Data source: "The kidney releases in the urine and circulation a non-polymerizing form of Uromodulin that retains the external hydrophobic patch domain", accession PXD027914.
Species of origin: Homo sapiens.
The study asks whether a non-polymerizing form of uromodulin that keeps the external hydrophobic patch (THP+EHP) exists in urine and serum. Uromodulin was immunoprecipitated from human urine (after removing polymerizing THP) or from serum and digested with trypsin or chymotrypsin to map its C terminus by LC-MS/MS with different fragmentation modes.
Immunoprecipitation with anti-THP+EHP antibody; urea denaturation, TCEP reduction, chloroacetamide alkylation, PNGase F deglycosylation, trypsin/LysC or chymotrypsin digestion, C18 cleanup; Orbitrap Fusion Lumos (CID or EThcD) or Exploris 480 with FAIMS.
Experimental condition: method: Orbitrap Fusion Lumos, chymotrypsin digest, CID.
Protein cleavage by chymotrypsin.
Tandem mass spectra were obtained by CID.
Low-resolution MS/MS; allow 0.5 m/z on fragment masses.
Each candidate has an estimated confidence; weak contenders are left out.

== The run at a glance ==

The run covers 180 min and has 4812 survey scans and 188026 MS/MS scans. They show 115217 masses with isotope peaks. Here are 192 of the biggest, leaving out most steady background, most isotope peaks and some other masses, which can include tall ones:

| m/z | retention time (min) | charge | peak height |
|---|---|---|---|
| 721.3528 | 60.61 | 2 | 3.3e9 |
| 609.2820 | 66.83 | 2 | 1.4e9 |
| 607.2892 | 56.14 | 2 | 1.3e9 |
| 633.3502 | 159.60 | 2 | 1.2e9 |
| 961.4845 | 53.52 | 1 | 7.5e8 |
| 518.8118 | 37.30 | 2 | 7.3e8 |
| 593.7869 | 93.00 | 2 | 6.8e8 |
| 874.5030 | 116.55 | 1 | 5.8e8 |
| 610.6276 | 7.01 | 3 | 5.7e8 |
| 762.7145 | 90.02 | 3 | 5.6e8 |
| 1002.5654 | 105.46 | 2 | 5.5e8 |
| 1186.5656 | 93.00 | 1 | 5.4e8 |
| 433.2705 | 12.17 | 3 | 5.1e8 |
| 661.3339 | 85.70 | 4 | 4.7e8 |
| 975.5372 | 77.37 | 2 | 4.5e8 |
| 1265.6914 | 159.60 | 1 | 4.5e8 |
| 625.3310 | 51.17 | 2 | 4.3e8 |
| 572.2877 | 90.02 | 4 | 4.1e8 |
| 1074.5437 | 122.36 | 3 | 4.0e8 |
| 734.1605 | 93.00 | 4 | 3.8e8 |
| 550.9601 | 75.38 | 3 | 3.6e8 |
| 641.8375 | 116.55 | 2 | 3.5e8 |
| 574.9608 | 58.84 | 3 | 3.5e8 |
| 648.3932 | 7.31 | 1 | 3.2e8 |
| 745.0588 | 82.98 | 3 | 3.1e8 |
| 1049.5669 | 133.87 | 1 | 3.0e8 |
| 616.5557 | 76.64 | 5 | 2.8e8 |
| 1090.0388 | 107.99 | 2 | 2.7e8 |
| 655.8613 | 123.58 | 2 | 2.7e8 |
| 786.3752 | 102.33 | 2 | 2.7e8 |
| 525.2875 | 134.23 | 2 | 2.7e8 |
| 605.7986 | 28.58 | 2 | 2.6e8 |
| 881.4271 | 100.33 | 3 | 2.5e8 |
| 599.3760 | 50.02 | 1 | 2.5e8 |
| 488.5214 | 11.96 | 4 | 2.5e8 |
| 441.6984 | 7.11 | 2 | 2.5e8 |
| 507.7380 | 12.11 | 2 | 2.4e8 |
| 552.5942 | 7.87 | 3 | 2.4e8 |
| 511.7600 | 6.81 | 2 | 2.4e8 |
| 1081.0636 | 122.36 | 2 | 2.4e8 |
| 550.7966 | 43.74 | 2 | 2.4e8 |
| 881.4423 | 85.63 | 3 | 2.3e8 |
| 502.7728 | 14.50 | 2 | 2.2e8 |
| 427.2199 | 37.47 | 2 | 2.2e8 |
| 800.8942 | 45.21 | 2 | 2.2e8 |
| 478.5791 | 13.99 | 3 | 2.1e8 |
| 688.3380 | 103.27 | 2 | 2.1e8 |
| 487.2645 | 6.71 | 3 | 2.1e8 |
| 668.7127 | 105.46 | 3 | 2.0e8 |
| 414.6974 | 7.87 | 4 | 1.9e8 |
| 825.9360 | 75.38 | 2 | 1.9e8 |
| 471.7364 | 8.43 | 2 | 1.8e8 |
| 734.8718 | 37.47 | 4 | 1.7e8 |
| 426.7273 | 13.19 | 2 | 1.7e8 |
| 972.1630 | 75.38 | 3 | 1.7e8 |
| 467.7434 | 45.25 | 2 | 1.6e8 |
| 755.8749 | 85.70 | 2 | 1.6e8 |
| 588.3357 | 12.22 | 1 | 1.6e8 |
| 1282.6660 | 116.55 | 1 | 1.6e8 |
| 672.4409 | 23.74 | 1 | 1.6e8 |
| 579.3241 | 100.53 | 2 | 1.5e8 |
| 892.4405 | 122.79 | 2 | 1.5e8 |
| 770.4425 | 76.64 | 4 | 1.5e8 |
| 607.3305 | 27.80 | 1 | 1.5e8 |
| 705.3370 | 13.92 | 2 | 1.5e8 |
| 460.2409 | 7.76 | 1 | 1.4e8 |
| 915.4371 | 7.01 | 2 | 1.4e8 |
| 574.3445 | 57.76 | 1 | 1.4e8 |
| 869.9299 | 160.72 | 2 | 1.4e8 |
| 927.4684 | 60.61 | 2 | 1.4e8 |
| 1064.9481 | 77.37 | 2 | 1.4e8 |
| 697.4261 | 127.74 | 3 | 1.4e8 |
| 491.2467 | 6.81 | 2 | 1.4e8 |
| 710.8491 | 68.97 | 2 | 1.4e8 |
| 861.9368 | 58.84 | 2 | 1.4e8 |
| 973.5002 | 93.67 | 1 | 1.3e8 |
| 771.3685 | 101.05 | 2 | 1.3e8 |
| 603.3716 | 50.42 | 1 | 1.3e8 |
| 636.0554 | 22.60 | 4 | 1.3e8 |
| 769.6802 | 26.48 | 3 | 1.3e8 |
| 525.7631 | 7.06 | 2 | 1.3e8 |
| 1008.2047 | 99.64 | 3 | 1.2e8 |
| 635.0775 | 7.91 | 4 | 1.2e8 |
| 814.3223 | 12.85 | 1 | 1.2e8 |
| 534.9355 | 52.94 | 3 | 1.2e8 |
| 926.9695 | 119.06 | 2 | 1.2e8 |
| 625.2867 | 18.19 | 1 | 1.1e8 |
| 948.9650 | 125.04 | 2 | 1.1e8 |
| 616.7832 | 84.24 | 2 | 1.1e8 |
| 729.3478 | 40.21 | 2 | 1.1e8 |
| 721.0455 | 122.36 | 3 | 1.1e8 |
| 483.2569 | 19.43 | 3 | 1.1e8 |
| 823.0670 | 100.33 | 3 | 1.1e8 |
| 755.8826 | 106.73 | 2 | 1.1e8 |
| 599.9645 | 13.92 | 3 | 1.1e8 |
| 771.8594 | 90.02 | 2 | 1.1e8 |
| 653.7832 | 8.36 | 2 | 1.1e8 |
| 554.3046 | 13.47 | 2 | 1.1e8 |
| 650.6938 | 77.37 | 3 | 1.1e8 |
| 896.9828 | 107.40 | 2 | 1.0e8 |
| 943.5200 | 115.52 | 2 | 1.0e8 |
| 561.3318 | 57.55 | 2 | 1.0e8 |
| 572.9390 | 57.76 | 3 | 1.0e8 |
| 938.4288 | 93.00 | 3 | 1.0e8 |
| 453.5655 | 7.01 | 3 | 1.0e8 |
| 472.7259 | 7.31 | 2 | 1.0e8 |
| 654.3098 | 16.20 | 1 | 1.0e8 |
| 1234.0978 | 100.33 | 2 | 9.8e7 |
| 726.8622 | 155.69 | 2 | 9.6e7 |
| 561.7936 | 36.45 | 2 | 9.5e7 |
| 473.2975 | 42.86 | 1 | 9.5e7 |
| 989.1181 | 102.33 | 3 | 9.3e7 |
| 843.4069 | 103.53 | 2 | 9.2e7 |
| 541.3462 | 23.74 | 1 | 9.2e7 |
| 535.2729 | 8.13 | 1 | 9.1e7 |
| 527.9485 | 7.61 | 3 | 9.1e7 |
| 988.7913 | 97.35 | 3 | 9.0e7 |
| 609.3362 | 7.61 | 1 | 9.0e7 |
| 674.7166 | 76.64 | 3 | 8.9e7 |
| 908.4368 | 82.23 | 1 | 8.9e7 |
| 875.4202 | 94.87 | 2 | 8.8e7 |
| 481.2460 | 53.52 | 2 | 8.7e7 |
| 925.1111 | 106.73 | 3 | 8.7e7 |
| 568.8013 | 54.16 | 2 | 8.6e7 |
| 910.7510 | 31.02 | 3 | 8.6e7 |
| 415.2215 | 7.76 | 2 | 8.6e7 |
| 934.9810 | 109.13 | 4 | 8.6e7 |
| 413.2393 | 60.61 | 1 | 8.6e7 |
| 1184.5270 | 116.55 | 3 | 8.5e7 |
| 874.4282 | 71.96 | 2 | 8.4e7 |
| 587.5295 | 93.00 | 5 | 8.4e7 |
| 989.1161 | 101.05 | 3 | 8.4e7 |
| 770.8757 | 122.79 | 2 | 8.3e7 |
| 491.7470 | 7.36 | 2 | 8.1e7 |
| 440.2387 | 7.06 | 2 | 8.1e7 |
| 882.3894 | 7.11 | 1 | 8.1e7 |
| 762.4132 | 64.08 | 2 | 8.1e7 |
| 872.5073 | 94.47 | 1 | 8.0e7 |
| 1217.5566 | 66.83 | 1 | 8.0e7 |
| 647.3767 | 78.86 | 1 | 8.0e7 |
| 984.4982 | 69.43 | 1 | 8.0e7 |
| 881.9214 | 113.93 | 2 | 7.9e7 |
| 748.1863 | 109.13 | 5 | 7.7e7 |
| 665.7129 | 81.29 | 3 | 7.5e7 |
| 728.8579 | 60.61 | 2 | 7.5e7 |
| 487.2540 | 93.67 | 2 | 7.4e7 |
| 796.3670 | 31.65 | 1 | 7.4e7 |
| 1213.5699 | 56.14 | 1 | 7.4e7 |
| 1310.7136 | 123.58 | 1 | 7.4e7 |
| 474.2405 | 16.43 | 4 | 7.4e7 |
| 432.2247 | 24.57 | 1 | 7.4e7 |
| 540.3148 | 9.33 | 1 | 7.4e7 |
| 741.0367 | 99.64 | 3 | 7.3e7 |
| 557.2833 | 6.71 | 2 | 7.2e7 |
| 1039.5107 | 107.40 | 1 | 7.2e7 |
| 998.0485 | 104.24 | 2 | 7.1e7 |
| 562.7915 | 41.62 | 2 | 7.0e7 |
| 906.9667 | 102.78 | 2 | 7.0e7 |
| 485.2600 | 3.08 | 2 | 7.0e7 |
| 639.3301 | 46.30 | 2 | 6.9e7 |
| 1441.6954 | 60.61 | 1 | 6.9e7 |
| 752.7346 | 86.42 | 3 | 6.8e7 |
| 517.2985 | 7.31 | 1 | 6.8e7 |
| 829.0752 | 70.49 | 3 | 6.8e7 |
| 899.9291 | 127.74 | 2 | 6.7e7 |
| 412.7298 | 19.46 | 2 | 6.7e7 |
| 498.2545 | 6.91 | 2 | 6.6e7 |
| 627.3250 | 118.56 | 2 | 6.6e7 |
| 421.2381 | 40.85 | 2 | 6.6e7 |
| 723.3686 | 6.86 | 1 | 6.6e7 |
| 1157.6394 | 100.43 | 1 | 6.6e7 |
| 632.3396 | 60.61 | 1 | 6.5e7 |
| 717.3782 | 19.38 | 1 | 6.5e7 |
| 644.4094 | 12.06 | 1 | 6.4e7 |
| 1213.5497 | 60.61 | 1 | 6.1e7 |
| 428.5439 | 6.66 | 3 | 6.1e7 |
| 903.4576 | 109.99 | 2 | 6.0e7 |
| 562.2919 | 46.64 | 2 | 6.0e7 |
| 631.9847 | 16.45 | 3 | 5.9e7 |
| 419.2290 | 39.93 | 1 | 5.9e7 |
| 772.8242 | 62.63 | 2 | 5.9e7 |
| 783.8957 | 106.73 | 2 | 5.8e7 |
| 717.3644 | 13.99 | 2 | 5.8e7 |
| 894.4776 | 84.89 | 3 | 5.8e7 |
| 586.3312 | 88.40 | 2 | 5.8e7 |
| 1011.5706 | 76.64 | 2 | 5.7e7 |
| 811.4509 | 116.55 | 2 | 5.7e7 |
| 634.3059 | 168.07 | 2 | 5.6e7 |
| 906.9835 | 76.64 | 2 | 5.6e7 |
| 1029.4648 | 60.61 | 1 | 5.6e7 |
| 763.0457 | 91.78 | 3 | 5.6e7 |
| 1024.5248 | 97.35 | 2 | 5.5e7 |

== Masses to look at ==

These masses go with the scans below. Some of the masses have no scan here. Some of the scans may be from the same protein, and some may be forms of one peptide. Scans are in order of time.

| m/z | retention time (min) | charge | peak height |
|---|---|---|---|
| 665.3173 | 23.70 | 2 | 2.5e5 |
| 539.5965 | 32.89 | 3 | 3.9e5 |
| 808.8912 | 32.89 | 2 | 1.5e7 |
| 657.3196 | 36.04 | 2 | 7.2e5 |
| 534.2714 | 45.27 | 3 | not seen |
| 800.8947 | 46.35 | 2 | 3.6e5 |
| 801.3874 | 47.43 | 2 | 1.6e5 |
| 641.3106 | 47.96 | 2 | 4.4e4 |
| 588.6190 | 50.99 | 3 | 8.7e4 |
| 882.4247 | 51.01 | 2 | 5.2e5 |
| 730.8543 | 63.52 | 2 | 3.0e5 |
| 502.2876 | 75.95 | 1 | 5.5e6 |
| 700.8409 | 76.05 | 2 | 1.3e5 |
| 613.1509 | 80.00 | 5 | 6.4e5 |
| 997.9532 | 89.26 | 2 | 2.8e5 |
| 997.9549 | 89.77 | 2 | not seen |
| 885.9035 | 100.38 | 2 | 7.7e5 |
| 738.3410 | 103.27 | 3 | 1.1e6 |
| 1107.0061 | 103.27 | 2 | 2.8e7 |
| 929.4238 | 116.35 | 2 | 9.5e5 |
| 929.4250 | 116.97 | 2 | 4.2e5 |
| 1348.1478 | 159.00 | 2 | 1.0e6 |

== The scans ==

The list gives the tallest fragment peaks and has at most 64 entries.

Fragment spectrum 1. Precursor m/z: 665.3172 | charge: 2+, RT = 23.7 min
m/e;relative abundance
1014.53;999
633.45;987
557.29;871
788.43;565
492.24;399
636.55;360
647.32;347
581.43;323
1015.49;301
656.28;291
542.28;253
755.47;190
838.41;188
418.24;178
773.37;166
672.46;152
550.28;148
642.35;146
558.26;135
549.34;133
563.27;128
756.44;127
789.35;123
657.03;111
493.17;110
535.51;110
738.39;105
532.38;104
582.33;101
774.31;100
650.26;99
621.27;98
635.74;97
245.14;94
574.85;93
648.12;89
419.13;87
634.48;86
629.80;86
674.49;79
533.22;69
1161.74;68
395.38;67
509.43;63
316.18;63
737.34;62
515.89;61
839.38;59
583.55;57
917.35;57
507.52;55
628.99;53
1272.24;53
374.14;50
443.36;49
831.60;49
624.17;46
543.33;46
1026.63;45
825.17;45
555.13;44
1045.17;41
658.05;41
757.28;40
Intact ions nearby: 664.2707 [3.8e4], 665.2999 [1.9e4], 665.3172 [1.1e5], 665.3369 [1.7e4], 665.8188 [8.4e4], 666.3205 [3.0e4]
Assigned peaks:
  316.18 b_3
  492.24 y_4
  493.17 y_4 13C
  542.28 b_5
  543.33 b_5 13C
  563.27 y_5
  574.85 b_11^2
  581.43 y_10^2
  621.27 b_6-H2O
  629.80 y_11^2
  656.28 p-H2O^2
  674.49 y_6-NH3
  788.43 y_7
  789.35 y_7 13C
  838.41 b_8
  839.38 b_8 13C
  1014.53 y_9
  1015.49 y_9 13C
Peptide matches: {"APM(+15.99)PEPQAPGRY": 0.99}
From: Immunoglobulin heavy constant mu (IGHM, P01871) (or a close relative)

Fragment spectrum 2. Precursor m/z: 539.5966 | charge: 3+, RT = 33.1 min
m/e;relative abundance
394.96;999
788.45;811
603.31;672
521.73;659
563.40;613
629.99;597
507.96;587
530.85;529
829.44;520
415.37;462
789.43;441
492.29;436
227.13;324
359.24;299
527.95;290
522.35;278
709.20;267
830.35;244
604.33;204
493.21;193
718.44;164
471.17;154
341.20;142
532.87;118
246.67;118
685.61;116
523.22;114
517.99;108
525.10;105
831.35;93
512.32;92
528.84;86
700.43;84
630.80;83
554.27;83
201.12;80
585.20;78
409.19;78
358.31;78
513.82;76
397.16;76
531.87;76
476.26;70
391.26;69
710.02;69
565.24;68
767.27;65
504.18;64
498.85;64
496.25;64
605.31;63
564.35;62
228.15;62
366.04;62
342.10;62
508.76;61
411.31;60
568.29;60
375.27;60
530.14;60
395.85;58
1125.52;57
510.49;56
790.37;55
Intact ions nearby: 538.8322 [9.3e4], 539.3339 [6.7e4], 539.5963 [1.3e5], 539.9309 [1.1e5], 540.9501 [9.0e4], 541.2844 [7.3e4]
Relative to scan 1, this peptide measures about 287.15 Da heavier. Recurring here: scan 1's y_4, y_7 and y_11^2. Moved by the same mass, divided by the ion's charge: that scan's b_3 to 603.31 (b_6 here), b_5 to 829.44 (b_8 here), b_8 to 1125.52 (b_11 here), b_11^2 to 718.44 (b_14^2 here).
Assigned peaks:
  201.12 b_2
  246.67 y_4^2
  341.20 b_4-H2O
  359.24 b_4
  394.96 y_7^2
  415.37 b_8^2
  492.29 y_4
  493.21 y_4 13C
  498.85 y_9-H2O^2
  507.96 y_9^2
  527.95 b_10^2
  554.27 b_11-H2O^2
  563.40 y_5 or b_11^2
  603.31 b_6
  604.33 b_6 13C
  629.99 y_11^2
  700.43 b_7
  718.44 b_14^2
  788.45 y_7
  789.43 y_7 13C
  829.44 b_8
  830.35 b_8 13C
  1125.52 b_11
Peptide matches: {"VTSAPM(+15.99)PEPQAPGRY": 0.98}
From: Immunoglobulin heavy constant mu (IGHM, P01871) (or a close relative)

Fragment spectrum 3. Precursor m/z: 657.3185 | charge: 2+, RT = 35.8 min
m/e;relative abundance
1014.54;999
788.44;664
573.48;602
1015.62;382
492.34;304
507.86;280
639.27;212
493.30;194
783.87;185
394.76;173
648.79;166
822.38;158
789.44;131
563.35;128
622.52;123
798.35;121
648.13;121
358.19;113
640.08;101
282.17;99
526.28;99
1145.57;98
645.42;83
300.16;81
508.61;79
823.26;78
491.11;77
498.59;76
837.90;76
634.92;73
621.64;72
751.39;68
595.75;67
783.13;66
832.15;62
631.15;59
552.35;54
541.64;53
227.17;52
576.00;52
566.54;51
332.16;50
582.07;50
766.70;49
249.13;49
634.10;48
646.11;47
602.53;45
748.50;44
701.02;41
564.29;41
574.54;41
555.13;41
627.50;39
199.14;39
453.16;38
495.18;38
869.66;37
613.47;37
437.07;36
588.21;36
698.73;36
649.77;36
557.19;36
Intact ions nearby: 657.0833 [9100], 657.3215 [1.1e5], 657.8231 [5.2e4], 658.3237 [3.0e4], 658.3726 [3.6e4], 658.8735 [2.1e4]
Relative to scan 1, this peptide measures about 16.00 Da lighter. Shared peaks include scan 1's y_4, y_5, y_7 and y_9. Moved by the same mass, divided by the ion's charge: that scan's b_3 to 300.16, b_5 to 526.28, b_8 to 822.38, y_10^2 to 573.48.
Assigned peaks:
  282.17 b_3-H2O
  300.16 b_3
  394.76 y_7^2
  492.34 y_4
  507.86 y_9^2
  526.28 b_5
  563.35 y_5
  564.29 y_5 13C
  573.48 y_10^2
  648.13 p-H2O^2
  751.39 b_7
  788.44 y_7
  789.44 y_7 13C
  822.38 b_8
  823.26 b_8 13C
  1014.54 y_9
  1015.62 y_9 13C
  1145.57 y_10
Peptide matches: {"APMPEPQAPGRY": 0.99}
From: Immunoglobulin heavy constant mu (IGHM, P01871) (or a close relative)

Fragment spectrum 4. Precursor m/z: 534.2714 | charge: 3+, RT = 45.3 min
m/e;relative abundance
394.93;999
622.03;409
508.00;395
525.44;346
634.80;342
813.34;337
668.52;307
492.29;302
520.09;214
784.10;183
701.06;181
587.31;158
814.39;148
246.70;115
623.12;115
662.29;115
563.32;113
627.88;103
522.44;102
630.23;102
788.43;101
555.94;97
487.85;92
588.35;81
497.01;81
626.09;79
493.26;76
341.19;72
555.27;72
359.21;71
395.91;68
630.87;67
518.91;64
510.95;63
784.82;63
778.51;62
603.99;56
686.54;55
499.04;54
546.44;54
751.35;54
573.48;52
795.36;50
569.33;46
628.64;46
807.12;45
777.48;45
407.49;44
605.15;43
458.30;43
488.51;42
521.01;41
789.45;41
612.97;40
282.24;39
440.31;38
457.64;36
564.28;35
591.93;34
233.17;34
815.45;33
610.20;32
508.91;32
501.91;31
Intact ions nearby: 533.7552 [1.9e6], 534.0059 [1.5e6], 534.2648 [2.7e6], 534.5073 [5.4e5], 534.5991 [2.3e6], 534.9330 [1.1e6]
Compared with scan 2, this peptide measures about 15.98 Da lighter. The peaks in common include scan 2's b_4, y_4, y_4^2, y_7, y_7^2 and y_9^2. Moved by the same mass, divided by the ion's charge: scan 2's b_6 to 587.31, b_8 to 813.34, b_10^2 to 520.09, y_11^2 to 622.03.
Assigned peaks:
  246.70 y_4^2
  341.19 b_4-H2O
  359.21 b_4
  394.93 y_7^2
  492.29 y_4
  493.26 y_4 13C
  508.00 y_9^2
  520.09 b_10^2
  555.27 b_11^2
  563.32 y_5
  569.33 b_6-H2O
  573.48 y_10^2
  587.31 b_6
  588.35 b_6 13C
  622.03 y_11^2
  701.06 y_13^2
  751.35 y_14^2
  788.43 y_7
  789.45 y_7 13C
  795.36 b_8-H2O
  813.34 b_8
  814.39 b_8 13C
Peptide matches: {"VTSAPMPEPQAPGRY": 0.90}
From: Immunoglobulin heavy constant mu (IGHM, P01871) (or a close relative)

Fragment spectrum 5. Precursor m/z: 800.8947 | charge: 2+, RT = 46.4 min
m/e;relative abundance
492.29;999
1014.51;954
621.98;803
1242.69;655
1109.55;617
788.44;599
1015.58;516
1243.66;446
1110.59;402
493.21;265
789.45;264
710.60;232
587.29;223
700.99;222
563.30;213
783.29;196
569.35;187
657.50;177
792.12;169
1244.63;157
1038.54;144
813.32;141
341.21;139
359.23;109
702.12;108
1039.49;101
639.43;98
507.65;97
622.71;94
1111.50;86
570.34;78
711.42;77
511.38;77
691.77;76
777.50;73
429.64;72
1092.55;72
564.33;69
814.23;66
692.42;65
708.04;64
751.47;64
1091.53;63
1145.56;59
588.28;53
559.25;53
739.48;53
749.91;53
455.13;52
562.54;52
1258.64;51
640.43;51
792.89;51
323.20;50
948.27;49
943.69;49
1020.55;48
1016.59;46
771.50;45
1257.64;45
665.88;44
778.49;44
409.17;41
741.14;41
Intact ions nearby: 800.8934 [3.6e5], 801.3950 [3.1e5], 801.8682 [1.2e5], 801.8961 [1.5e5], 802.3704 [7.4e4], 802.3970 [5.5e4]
Same neutral mass as scan 4, in a different charge state. Shared peaks include scan 4's b_8, y_4, y_5, y_7, y_9^2, y_11^2, y_13^2 and y_14^2.
Assigned peaks:
  341.21 b_4-H2O
  359.23 b_4
  492.29 y_4
  493.21 y_4 13C
  507.65 y_9^2
  559.25 a_6
  563.30 y_5
  564.33 y_5 13C
  569.35 b_6-H2O
  570.34 b_6-H2O 13C
  587.29 b_6
  588.28 b_6 13C
  621.98 y_11^2
  657.50 y_12^2
  700.99 y_13^2
  710.60 b_14^2
  751.47 y_14^2
  771.50 y_7-NH3
  788.44 y_7
  789.45 y_7 13C
  792.12 p-H2O^2
  813.32 b_8
  814.23 b_8 13C
  1014.51 y_9
  1015.58 y_9 13C
  1020.55 b_10-H2O
  1038.54 b_10
  1039.49 b_10 13C
  1091.53 b_11-H2O
  1092.55 b_11-NH3
  1109.55 b_11
  1110.59 b_11 13C
  1145.56 y_10
  1242.69 y_11
  1243.66 y_11 13C
Peptide matches: {"VTSAPMPEPQAPGRY": 0.99}
From: Immunoglobulin heavy constant mu (IGHM, P01871) (or a close relative)

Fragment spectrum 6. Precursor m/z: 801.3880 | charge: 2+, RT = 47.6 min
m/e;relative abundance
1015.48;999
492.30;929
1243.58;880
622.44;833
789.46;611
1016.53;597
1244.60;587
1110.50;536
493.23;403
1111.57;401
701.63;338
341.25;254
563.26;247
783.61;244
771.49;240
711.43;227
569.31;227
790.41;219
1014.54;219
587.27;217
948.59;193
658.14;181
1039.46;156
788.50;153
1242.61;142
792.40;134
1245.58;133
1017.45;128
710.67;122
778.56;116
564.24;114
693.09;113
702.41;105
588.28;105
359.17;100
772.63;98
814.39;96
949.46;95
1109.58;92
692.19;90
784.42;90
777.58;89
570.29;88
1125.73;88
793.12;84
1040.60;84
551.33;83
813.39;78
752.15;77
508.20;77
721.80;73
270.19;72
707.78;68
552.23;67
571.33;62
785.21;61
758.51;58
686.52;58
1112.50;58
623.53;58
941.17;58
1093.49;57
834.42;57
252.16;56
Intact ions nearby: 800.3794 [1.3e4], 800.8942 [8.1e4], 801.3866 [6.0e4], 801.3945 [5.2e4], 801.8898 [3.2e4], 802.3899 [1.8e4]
Relative to scan 4, this peptide measures about 0.97 Da heavier. Recurring here: that scan's b_4, b_6, b_8, y_4, y_5, y_9^2 and y_11^2.
Assigned peaks:
  270.19 b_3-H2O
  341.25 b_4-H2O
  359.17 b_4
  492.30 y_4
  493.23 y_4 13C
  508.20 y_9^2
  563.26 y_5
  564.24 y_5 13C
  569.31 b_6-H2O
  570.29 b_6-H2O 13C
  587.27 b_6
  588.28 b_6 13C
  622.44 y_11^2
  692.19 y_6
  701.63 y_13^2
  789.46 y_7
  790.41 y_7 13C
  792.40 p-H2O^2
  813.39 b_8
  1015.48 y_9
  1016.53 y_9 13C
  1039.46 b_10
  1040.60 b_10 13C
  1093.49 b_11-NH3
  1110.50 b_11
  1111.57 b_11 13C
  1243.58 y_11
  1244.60 y_11 13C
Peptide matches: {"VTSAPMPEPQ(+0.98)APGRY": 0.98}
From: Immunoglobulin heavy constant mu (IGHM, P01871) (or a close relative)

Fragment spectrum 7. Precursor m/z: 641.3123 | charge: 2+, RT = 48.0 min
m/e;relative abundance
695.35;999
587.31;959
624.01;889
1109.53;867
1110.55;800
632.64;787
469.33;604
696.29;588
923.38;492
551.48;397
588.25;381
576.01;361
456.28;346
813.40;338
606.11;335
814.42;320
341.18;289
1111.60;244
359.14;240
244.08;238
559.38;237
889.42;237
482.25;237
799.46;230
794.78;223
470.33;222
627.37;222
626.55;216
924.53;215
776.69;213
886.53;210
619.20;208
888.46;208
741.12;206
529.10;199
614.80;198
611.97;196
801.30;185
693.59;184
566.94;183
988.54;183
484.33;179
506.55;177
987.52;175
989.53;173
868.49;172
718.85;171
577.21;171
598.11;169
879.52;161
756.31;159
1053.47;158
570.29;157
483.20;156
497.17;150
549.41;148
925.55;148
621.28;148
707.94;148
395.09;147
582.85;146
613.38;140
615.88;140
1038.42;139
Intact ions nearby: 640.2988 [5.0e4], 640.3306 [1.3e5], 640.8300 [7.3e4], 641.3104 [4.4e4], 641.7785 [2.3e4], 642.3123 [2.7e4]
Relative to scan 5, this peptide measures about 319.16 Da lighter. The peaks in common include that scan's b_4, b_6, b_8, b_10 and b_11. Moved by the same mass: that scan's y_5 to 244.08 (y_3 here), y_7 to 469.33 (y_5 here), y_9 to 695.35 (y_7 here), y_11 to 923.38 (y_9 here).
Assigned peaks:
  244.08 y_3
  341.18 b_4-H2O
  359.14 b_4
  456.28 b_5
  469.33 y_5
  470.33 y_5 13C
  587.31 b_6
  588.25 b_6 13C
  632.64 p-H2O^2
  695.35 y_7
  696.29 y_7 13C
  813.40 b_8
  923.38 y_9
  924.53 y_9 13C
  1038.42 b_10
  1109.53 b_11
Peptide matches: {"VTSAPMPEPQAPG": 0.99}
From: Immunoglobulin heavy constant mu (IGHM, P01871) (or a close relative)

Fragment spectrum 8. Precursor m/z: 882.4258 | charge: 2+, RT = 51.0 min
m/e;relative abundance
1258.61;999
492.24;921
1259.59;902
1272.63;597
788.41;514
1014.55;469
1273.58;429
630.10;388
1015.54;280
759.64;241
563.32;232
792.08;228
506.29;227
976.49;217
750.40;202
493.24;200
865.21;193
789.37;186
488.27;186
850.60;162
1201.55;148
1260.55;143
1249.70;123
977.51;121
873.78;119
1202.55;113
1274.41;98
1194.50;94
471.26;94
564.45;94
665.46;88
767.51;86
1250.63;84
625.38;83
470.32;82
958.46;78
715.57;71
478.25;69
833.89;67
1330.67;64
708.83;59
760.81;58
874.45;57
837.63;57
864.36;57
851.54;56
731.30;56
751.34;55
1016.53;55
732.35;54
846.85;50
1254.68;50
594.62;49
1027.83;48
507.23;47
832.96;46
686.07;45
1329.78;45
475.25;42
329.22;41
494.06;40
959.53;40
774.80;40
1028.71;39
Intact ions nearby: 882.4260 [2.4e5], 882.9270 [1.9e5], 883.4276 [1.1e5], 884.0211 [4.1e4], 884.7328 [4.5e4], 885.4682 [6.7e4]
Against scan 4, the neutral mass is about 163.04 Da heavier. Recurring here: that scan's y_4, y_5 and y_7. Shifted by that mass: that scan's b_6 to 750.40 (b_7 here), b_8 to 976.49 (b_9 here).
Assigned peaks:
  475.25 y_4-NH3
  492.24 y_4
  493.24 y_4 13C
  563.32 y_5
  564.45 y_5 13C
  750.40 b_7
  788.41 y_7
  789.37 y_7 13C
  792.08 b_15^2 or y_15-H2O^2
  873.78 p-H2O^2
  958.46 b_9-H2O
  959.53 b_9-H2O 13C
  976.49 b_9
  977.51 b_9 13C
  1014.55 y_9
  1015.54 y_9 13C
  1201.55 b_11
  1202.55 b_11 13C
  1254.68 b_12-H2O
  1272.63 b_12
  1273.58 b_12 13C
Peptide matches: {"YVTSAPMPEPQAPGRY": 0.90}
From: Immunoglobulin heavy constant mu (IGHM, P01871) (or a close relative)

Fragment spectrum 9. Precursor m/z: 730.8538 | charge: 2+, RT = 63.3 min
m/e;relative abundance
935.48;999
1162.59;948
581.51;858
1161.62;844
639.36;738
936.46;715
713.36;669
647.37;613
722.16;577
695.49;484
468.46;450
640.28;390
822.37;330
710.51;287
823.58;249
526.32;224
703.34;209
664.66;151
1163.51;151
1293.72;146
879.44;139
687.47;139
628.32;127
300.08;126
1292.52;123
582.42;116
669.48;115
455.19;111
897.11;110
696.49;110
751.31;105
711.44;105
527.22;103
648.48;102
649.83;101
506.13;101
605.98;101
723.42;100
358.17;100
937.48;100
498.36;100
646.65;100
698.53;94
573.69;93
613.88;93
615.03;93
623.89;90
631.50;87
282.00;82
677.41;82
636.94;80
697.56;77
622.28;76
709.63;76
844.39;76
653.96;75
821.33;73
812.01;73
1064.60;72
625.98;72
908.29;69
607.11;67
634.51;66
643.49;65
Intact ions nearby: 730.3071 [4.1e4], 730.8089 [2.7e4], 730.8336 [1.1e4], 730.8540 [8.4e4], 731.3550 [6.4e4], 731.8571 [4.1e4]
Relative to scan 3, this peptide measures about 147.07 Da heavier. Recurring here: that scan's b_3, b_5, b_7 and b_8. Shifted by that mass, divided by the ion's charge: that scan's y_4 to 639.36 (y_5 here), y_5 to 710.51 (y_6 here), y_7 to 935.48 (y_8 here), y_7^2 to 468.46 (y_8^2 here), y_9 to 1161.62 (y_10 here).
Assigned peaks:
  300.08 b_3
  468.46 y_8^2
  498.36 a_5
  526.32 b_5
  527.22 b_5 13C
  581.51 y_10^2
  622.28 y_5-NH3
  639.36 y_5
  640.28 y_5 13C
  695.49 y_12^2
  710.51 y_6
  711.44 y_6 13C
  722.16 p-H2O^2
  751.31 b_7
  821.33 y_7-NH3
  822.37 b_8
  935.48 y_8
  936.46 y_8 13C
  1064.60 y_9
  1161.62 y_10
  1292.52 y_11
Peptide matches: {"APMPEPQAPGRYF": 0.99}
From: Immunoglobulin heavy constant mu (IGHM, P01871) (or a close relative)

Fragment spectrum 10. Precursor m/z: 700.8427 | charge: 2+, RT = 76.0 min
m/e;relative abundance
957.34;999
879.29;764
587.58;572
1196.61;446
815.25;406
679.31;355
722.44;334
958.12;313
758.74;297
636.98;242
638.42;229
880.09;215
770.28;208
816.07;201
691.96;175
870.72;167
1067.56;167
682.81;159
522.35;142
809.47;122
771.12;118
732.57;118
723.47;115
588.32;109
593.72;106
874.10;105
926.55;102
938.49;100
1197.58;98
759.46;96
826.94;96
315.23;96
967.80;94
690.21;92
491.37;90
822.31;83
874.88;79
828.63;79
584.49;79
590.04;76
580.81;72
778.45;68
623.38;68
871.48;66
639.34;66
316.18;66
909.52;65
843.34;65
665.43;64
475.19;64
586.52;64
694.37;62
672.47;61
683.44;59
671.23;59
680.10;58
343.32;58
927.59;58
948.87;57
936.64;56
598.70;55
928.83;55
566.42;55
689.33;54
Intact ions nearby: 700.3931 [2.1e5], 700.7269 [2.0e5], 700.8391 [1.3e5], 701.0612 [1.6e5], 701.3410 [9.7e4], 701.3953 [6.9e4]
Assigned peaks:
  522.35 b_5
  623.38 b_6
  665.43 y_11^2
  679.31 y_5
  691.96 p-H2O^2
  722.44 b_7
  723.47 b_7 13C
  778.45 y_6
  809.47 b_8
  879.29 y_7
  938.49 b_9
  1067.56 b_10
  1196.61 b_11
  1197.58 b_11 13C
Peptide matches: {"AHSILTVSEEEW": 0.99}
From: Immunoglobulin heavy constant mu (IGHM, P01871) (or a close relative)

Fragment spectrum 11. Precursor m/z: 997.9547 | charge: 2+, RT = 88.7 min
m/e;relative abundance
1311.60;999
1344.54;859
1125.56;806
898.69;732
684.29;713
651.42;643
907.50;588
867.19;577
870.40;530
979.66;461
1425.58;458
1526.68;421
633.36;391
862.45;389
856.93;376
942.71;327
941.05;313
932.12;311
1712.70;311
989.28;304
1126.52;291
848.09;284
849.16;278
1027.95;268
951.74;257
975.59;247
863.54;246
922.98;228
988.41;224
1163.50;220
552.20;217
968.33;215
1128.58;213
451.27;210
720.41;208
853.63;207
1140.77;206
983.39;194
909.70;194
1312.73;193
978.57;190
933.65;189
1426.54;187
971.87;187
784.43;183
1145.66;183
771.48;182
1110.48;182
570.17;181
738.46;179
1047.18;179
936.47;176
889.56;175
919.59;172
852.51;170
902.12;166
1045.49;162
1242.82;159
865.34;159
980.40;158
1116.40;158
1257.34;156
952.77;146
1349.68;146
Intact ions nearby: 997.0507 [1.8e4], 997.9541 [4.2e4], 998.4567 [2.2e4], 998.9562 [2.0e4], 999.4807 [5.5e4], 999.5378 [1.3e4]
Assigned peaks:
  451.27 b_4
  552.20 y_5-H2O or b_5
  570.17 y_5
  633.36 b_6-H2O
  651.42 b_6
  684.29 y_6
  720.41 b_7-H2O
  738.46 b_7
  856.93 b_15^2
  870.40 y_7
  907.50 b_16^2
  978.57 b_9-H2O
  989.28 p-H2O^2
  1110.48 y_9-H2O
  1125.56 b_10
  1126.52 b_10 13C
  1128.58 y_9
  1257.34 y_10
  1311.60 b_11
  1312.73 b_11 13C
  1344.54 y_11
  1425.58 b_12
  1526.68 b_13
  1712.70 b_15
Peptide matches: {"HSILTVSEEEWNTGETY": 0.99}
From: Immunoglobulin heavy constant mu (IGHM, P01871)

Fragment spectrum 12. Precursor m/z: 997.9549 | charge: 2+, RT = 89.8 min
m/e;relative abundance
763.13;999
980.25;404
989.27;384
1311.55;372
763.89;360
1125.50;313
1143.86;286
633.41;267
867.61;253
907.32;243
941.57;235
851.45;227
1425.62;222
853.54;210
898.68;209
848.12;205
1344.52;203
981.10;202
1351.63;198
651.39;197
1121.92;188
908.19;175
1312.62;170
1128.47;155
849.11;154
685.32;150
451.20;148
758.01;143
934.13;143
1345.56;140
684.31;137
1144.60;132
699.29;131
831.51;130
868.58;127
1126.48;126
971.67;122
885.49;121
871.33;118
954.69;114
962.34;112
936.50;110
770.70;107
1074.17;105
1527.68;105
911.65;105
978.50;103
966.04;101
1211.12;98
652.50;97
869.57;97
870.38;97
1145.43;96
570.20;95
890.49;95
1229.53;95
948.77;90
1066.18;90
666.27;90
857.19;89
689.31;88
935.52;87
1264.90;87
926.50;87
Same precursor as scan 11. Recurring here: that scan's b_10, b_11, b_12, y_5, y_6, y_7, y_9 and y_11.
Assigned peaks:
  451.20 b_4 or y_4-H2O
  570.20 y_5
  633.41 b_6-H2O
  651.39 b_6
  652.50 b_6 13C
  666.27 y_6-H2O
  684.31 y_6
  870.38 y_7
  978.50 b_9-H2O
  989.27 p-H2O^2
  1125.50 b_10
  1126.48 b_10 13C
  1128.47 y_9
  1311.55 b_11
  1312.62 b_11 13C
  1344.52 y_11
  1345.56 y_11 13C
  1425.62 b_12
Peptide matches: {"HSILTVSEEEWNTGETY": 0.99}
From: Immunoglobulin heavy constant mu (IGHM, P01871)

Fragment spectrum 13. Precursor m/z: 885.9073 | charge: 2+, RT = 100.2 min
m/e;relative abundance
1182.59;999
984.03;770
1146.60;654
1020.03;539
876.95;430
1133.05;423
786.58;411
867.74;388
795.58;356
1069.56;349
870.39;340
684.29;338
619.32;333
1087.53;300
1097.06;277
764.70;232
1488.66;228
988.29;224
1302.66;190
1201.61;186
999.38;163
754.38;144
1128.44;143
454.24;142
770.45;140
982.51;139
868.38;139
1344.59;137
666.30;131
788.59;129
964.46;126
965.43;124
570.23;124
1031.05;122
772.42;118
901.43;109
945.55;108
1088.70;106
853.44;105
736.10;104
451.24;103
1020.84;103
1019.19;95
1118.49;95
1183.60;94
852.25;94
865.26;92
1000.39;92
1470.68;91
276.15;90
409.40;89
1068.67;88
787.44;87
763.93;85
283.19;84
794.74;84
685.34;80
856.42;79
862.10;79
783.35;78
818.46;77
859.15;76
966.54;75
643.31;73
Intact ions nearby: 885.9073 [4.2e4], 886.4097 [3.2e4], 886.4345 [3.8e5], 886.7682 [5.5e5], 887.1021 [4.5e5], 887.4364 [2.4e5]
Compared with scan 11, the neutral mass is about 224.09 Da lighter. Recurring here: that scan's y_5, y_6, y_7, y_9 and y_11. Moved by the same mass: that scan's b_10 to 901.43 (b_8 here), b_11 to 1087.53 (b_9 here), b_12 to 1201.61 (b_10 here), b_13 to 1302.66 (b_11 here), b_15 to 1488.66 (b_13 here).
Assigned peaks:
  283.19 y_2
  409.40 b_4-H2O
  570.23 y_5
  643.31 b_6
  666.30 y_6-H2O
  684.29 y_6
  685.34 y_6 13C
  754.38 b_7-H2O
  772.42 b_7
  870.39 y_7
  876.95 p-H2O^2
  901.43 b_8
  999.38 y_8
  1000.39 y_8 13C
  1069.56 b_9-H2O
  1087.53 b_9
  1088.70 b_9 13C
  1128.44 y_9
  1201.61 b_10
  1302.66 b_11
  1344.59 y_11
  1470.68 b_13-H2O
  1488.66 b_13
Peptide matches: {"ILTVSEEEWNTGETY": 0.99}
From: Immunoglobulin heavy constant mu (IGHM, P01871)

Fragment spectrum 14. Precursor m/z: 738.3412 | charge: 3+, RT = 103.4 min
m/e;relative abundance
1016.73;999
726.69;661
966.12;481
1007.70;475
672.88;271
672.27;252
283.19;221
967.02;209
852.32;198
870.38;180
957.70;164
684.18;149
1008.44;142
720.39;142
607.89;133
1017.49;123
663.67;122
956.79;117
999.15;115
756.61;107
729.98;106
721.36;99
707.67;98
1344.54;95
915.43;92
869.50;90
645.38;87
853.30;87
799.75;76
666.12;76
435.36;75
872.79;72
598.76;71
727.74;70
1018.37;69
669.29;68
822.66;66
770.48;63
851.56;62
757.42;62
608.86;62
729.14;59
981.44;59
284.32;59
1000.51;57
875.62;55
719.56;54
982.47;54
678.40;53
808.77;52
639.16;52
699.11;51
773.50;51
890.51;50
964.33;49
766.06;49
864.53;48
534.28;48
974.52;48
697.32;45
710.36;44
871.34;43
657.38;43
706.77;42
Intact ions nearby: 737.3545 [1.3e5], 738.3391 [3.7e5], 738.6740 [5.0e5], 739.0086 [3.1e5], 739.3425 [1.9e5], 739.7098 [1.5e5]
Relative to scan 12, the neutral mass is about 218.11 Da heavier. The peaks in common include that scan's y_6, y_7 and y_11. Shifted by that mass: that scan's b_6 to 869.50 (b_8 here).
Assigned peaks:
  283.19 y_2
  435.36 b_8^2
  607.89 b_11^2
  669.29 b_6
  672.27 b_12^2
  684.18 y_6
  756.61 b_13-H2O^2
  770.48 b_7
  822.66 b_14^2
  851.56 b_8-H2O
  852.32 y_7-H2O
  853.30 y_7-H2O 13C
  869.50 b_8
  870.38 y_7
  871.34 y_7 13C
  966.12 b_17^2
  981.44 y_8-H2O
  1007.70 b_18-H2O^2
  1016.73 b_18^2
  1344.54 y_11
Peptide matches: {"FAHSILTVSEEEWNTGETY": 0.99}
From: Immunoglobulin heavy constant mu (IGHM, P01871)

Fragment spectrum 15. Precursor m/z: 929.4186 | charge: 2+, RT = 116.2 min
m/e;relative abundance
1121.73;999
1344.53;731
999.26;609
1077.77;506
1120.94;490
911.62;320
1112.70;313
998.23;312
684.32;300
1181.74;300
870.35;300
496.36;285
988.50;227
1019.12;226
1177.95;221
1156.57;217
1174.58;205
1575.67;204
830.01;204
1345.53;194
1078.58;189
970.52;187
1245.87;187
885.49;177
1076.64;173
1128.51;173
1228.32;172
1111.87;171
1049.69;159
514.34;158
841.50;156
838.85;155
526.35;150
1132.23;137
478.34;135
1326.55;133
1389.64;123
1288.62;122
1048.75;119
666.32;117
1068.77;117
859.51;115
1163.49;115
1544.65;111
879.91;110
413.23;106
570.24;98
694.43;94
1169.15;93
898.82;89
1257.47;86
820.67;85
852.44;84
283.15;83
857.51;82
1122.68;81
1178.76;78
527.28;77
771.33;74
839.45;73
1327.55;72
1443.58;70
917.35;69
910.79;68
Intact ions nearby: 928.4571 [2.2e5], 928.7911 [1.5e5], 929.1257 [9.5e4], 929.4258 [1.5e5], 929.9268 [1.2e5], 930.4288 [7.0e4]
Compared with scan 13, the neutral mass is about 87.02 Da heavier. The peaks in common include scan 13's y_2, y_5, y_6, y_7, y_8, y_9 and y_11. Moved by the same mass: scan 13's b_7 to 859.51 (b_8 here), b_8 to 988.50 (b_9 here), b_9 to 1174.58 (b_10 here), b_10 to 1288.62 (b_11 here), b_11 to 1389.64 (b_12 here).
Assigned peaks:
  283.15 y_2
  496.36 b_5-H2O
  514.34 b_5
  570.24 y_5
  666.32 y_6-H2O
  684.32 y_6
  841.50 b_8-H2O
  852.44 y_7-H2O
  859.51 b_8
  870.35 y_7
  970.52 b_9-H2O
  988.50 b_9
  999.26 y_8
  1128.51 y_9
  1156.57 b_10-H2O
  1174.58 b_10
  1257.47 y_10
  1288.62 b_11
  1326.55 y_11-H2O
  1344.53 y_11
  1345.53 y_11 13C
  1389.64 b_12
  1443.58 y_12
  1544.65 y_13
  1575.67 b_14
Peptide matches: {"SILTVSEEEWNTGETY": 0.90}
From: Immunoglobulin heavy constant mu (IGHM, P01871)

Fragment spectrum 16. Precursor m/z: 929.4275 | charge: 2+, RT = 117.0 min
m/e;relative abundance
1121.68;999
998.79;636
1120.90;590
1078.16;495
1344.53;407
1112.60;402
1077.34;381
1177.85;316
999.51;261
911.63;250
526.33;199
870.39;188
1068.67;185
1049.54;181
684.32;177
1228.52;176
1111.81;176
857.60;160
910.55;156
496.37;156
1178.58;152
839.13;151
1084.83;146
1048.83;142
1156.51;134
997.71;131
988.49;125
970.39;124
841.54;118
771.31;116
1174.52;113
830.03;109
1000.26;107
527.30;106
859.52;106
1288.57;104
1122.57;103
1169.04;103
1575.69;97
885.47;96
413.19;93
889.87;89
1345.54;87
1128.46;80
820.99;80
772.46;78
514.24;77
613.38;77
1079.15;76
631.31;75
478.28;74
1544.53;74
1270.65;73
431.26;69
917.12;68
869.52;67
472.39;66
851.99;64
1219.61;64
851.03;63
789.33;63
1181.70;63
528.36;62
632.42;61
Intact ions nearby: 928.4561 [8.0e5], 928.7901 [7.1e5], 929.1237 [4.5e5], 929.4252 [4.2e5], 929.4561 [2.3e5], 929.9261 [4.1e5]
Same precursor as scan 15. Recurring here: that scan's b_11, b_14, y_6, y_7, y_8, y_9, y_11 and y_13.
Assigned peaks:
  496.37 b_5-H2O
  514.24 b_5
  684.32 y_6
  841.54 b_8-H2O
  859.52 b_8
  870.39 y_7
  970.39 b_9-H2O
  988.49 b_9
  999.51 y_8
  1128.46 y_9
  1156.51 b_10-H2O
  1174.52 b_10
  1270.65 b_11-H2O
  1288.57 b_11
  1344.53 y_11
  1345.54 y_11 13C
  1544.53 y_13
  1575.69 b_14
Peptide matches: {"SILTVSEEEWNTGETY": 0.99}
From: Immunoglobulin heavy constant mu (IGHM, P01871)

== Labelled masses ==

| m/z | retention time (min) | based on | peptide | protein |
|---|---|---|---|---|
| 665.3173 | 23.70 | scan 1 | APM(+15.99)PEPQAPGRY | IGHM (or a close relative) |
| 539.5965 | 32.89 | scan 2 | VTSAPM(+15.99)PEPQAPGRY | IGHM (or a close relative) |
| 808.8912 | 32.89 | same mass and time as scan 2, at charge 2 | VTSAPM(+15.99)PEPQAPGRY | IGHM (or a close relative) |
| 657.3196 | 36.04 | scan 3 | APMPEPQAPGRY | IGHM (or a close relative) |
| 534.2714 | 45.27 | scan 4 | VTSAPMPEPQAPGRY | IGHM (or a close relative) |
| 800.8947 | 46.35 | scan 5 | VTSAPMPEPQAPGRY | IGHM (or a close relative) |
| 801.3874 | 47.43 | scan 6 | VTSAPMPEPQ(+0.98)APGRY | IGHM (or a close relative) |
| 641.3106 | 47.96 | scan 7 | VTSAPMPEPQAPG | IGHM (or a close relative) |
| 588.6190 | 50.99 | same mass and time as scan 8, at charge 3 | YVTSAPMPEPQAPGRY | IGHM (or a close relative) |
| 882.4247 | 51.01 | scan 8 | YVTSAPMPEPQAPGRY | IGHM (or a close relative) |
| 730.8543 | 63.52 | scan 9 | APMPEPQAPGRYF | IGHM (or a close relative) |
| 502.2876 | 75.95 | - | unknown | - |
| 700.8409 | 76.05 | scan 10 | AHSILTVSEEEW | IGHM (or a close relative) |
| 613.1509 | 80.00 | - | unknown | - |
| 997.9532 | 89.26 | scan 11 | HSILTVSEEEWNTGETY | IGHM |
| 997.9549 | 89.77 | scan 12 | HSILTVSEEEWNTGETY | IGHM |
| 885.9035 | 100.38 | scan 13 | ILTVSEEEWNTGETY | IGHM |
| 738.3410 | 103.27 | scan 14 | FAHSILTVSEEEWNTGETY | IGHM |
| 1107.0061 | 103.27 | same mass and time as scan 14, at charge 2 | FAHSILTVSEEEWNTGETY | IGHM |
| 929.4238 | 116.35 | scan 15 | SILTVSEEEWNTGETY | IGHM |
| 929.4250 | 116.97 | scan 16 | SILTVSEEEWNTGETY | IGHM |
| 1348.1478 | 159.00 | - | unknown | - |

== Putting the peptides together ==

- Scans 1, 2, 3, 4, 5, 6, 7, 8, 9, 10, 11, 12, 13, 14, 15 and 16: 10 peptides of Immunoglobulin heavy constant mu (IGHM, P01871). These scans cover residues 377-411 of its 474 residues. 6 of the peptides could also come from a close relative.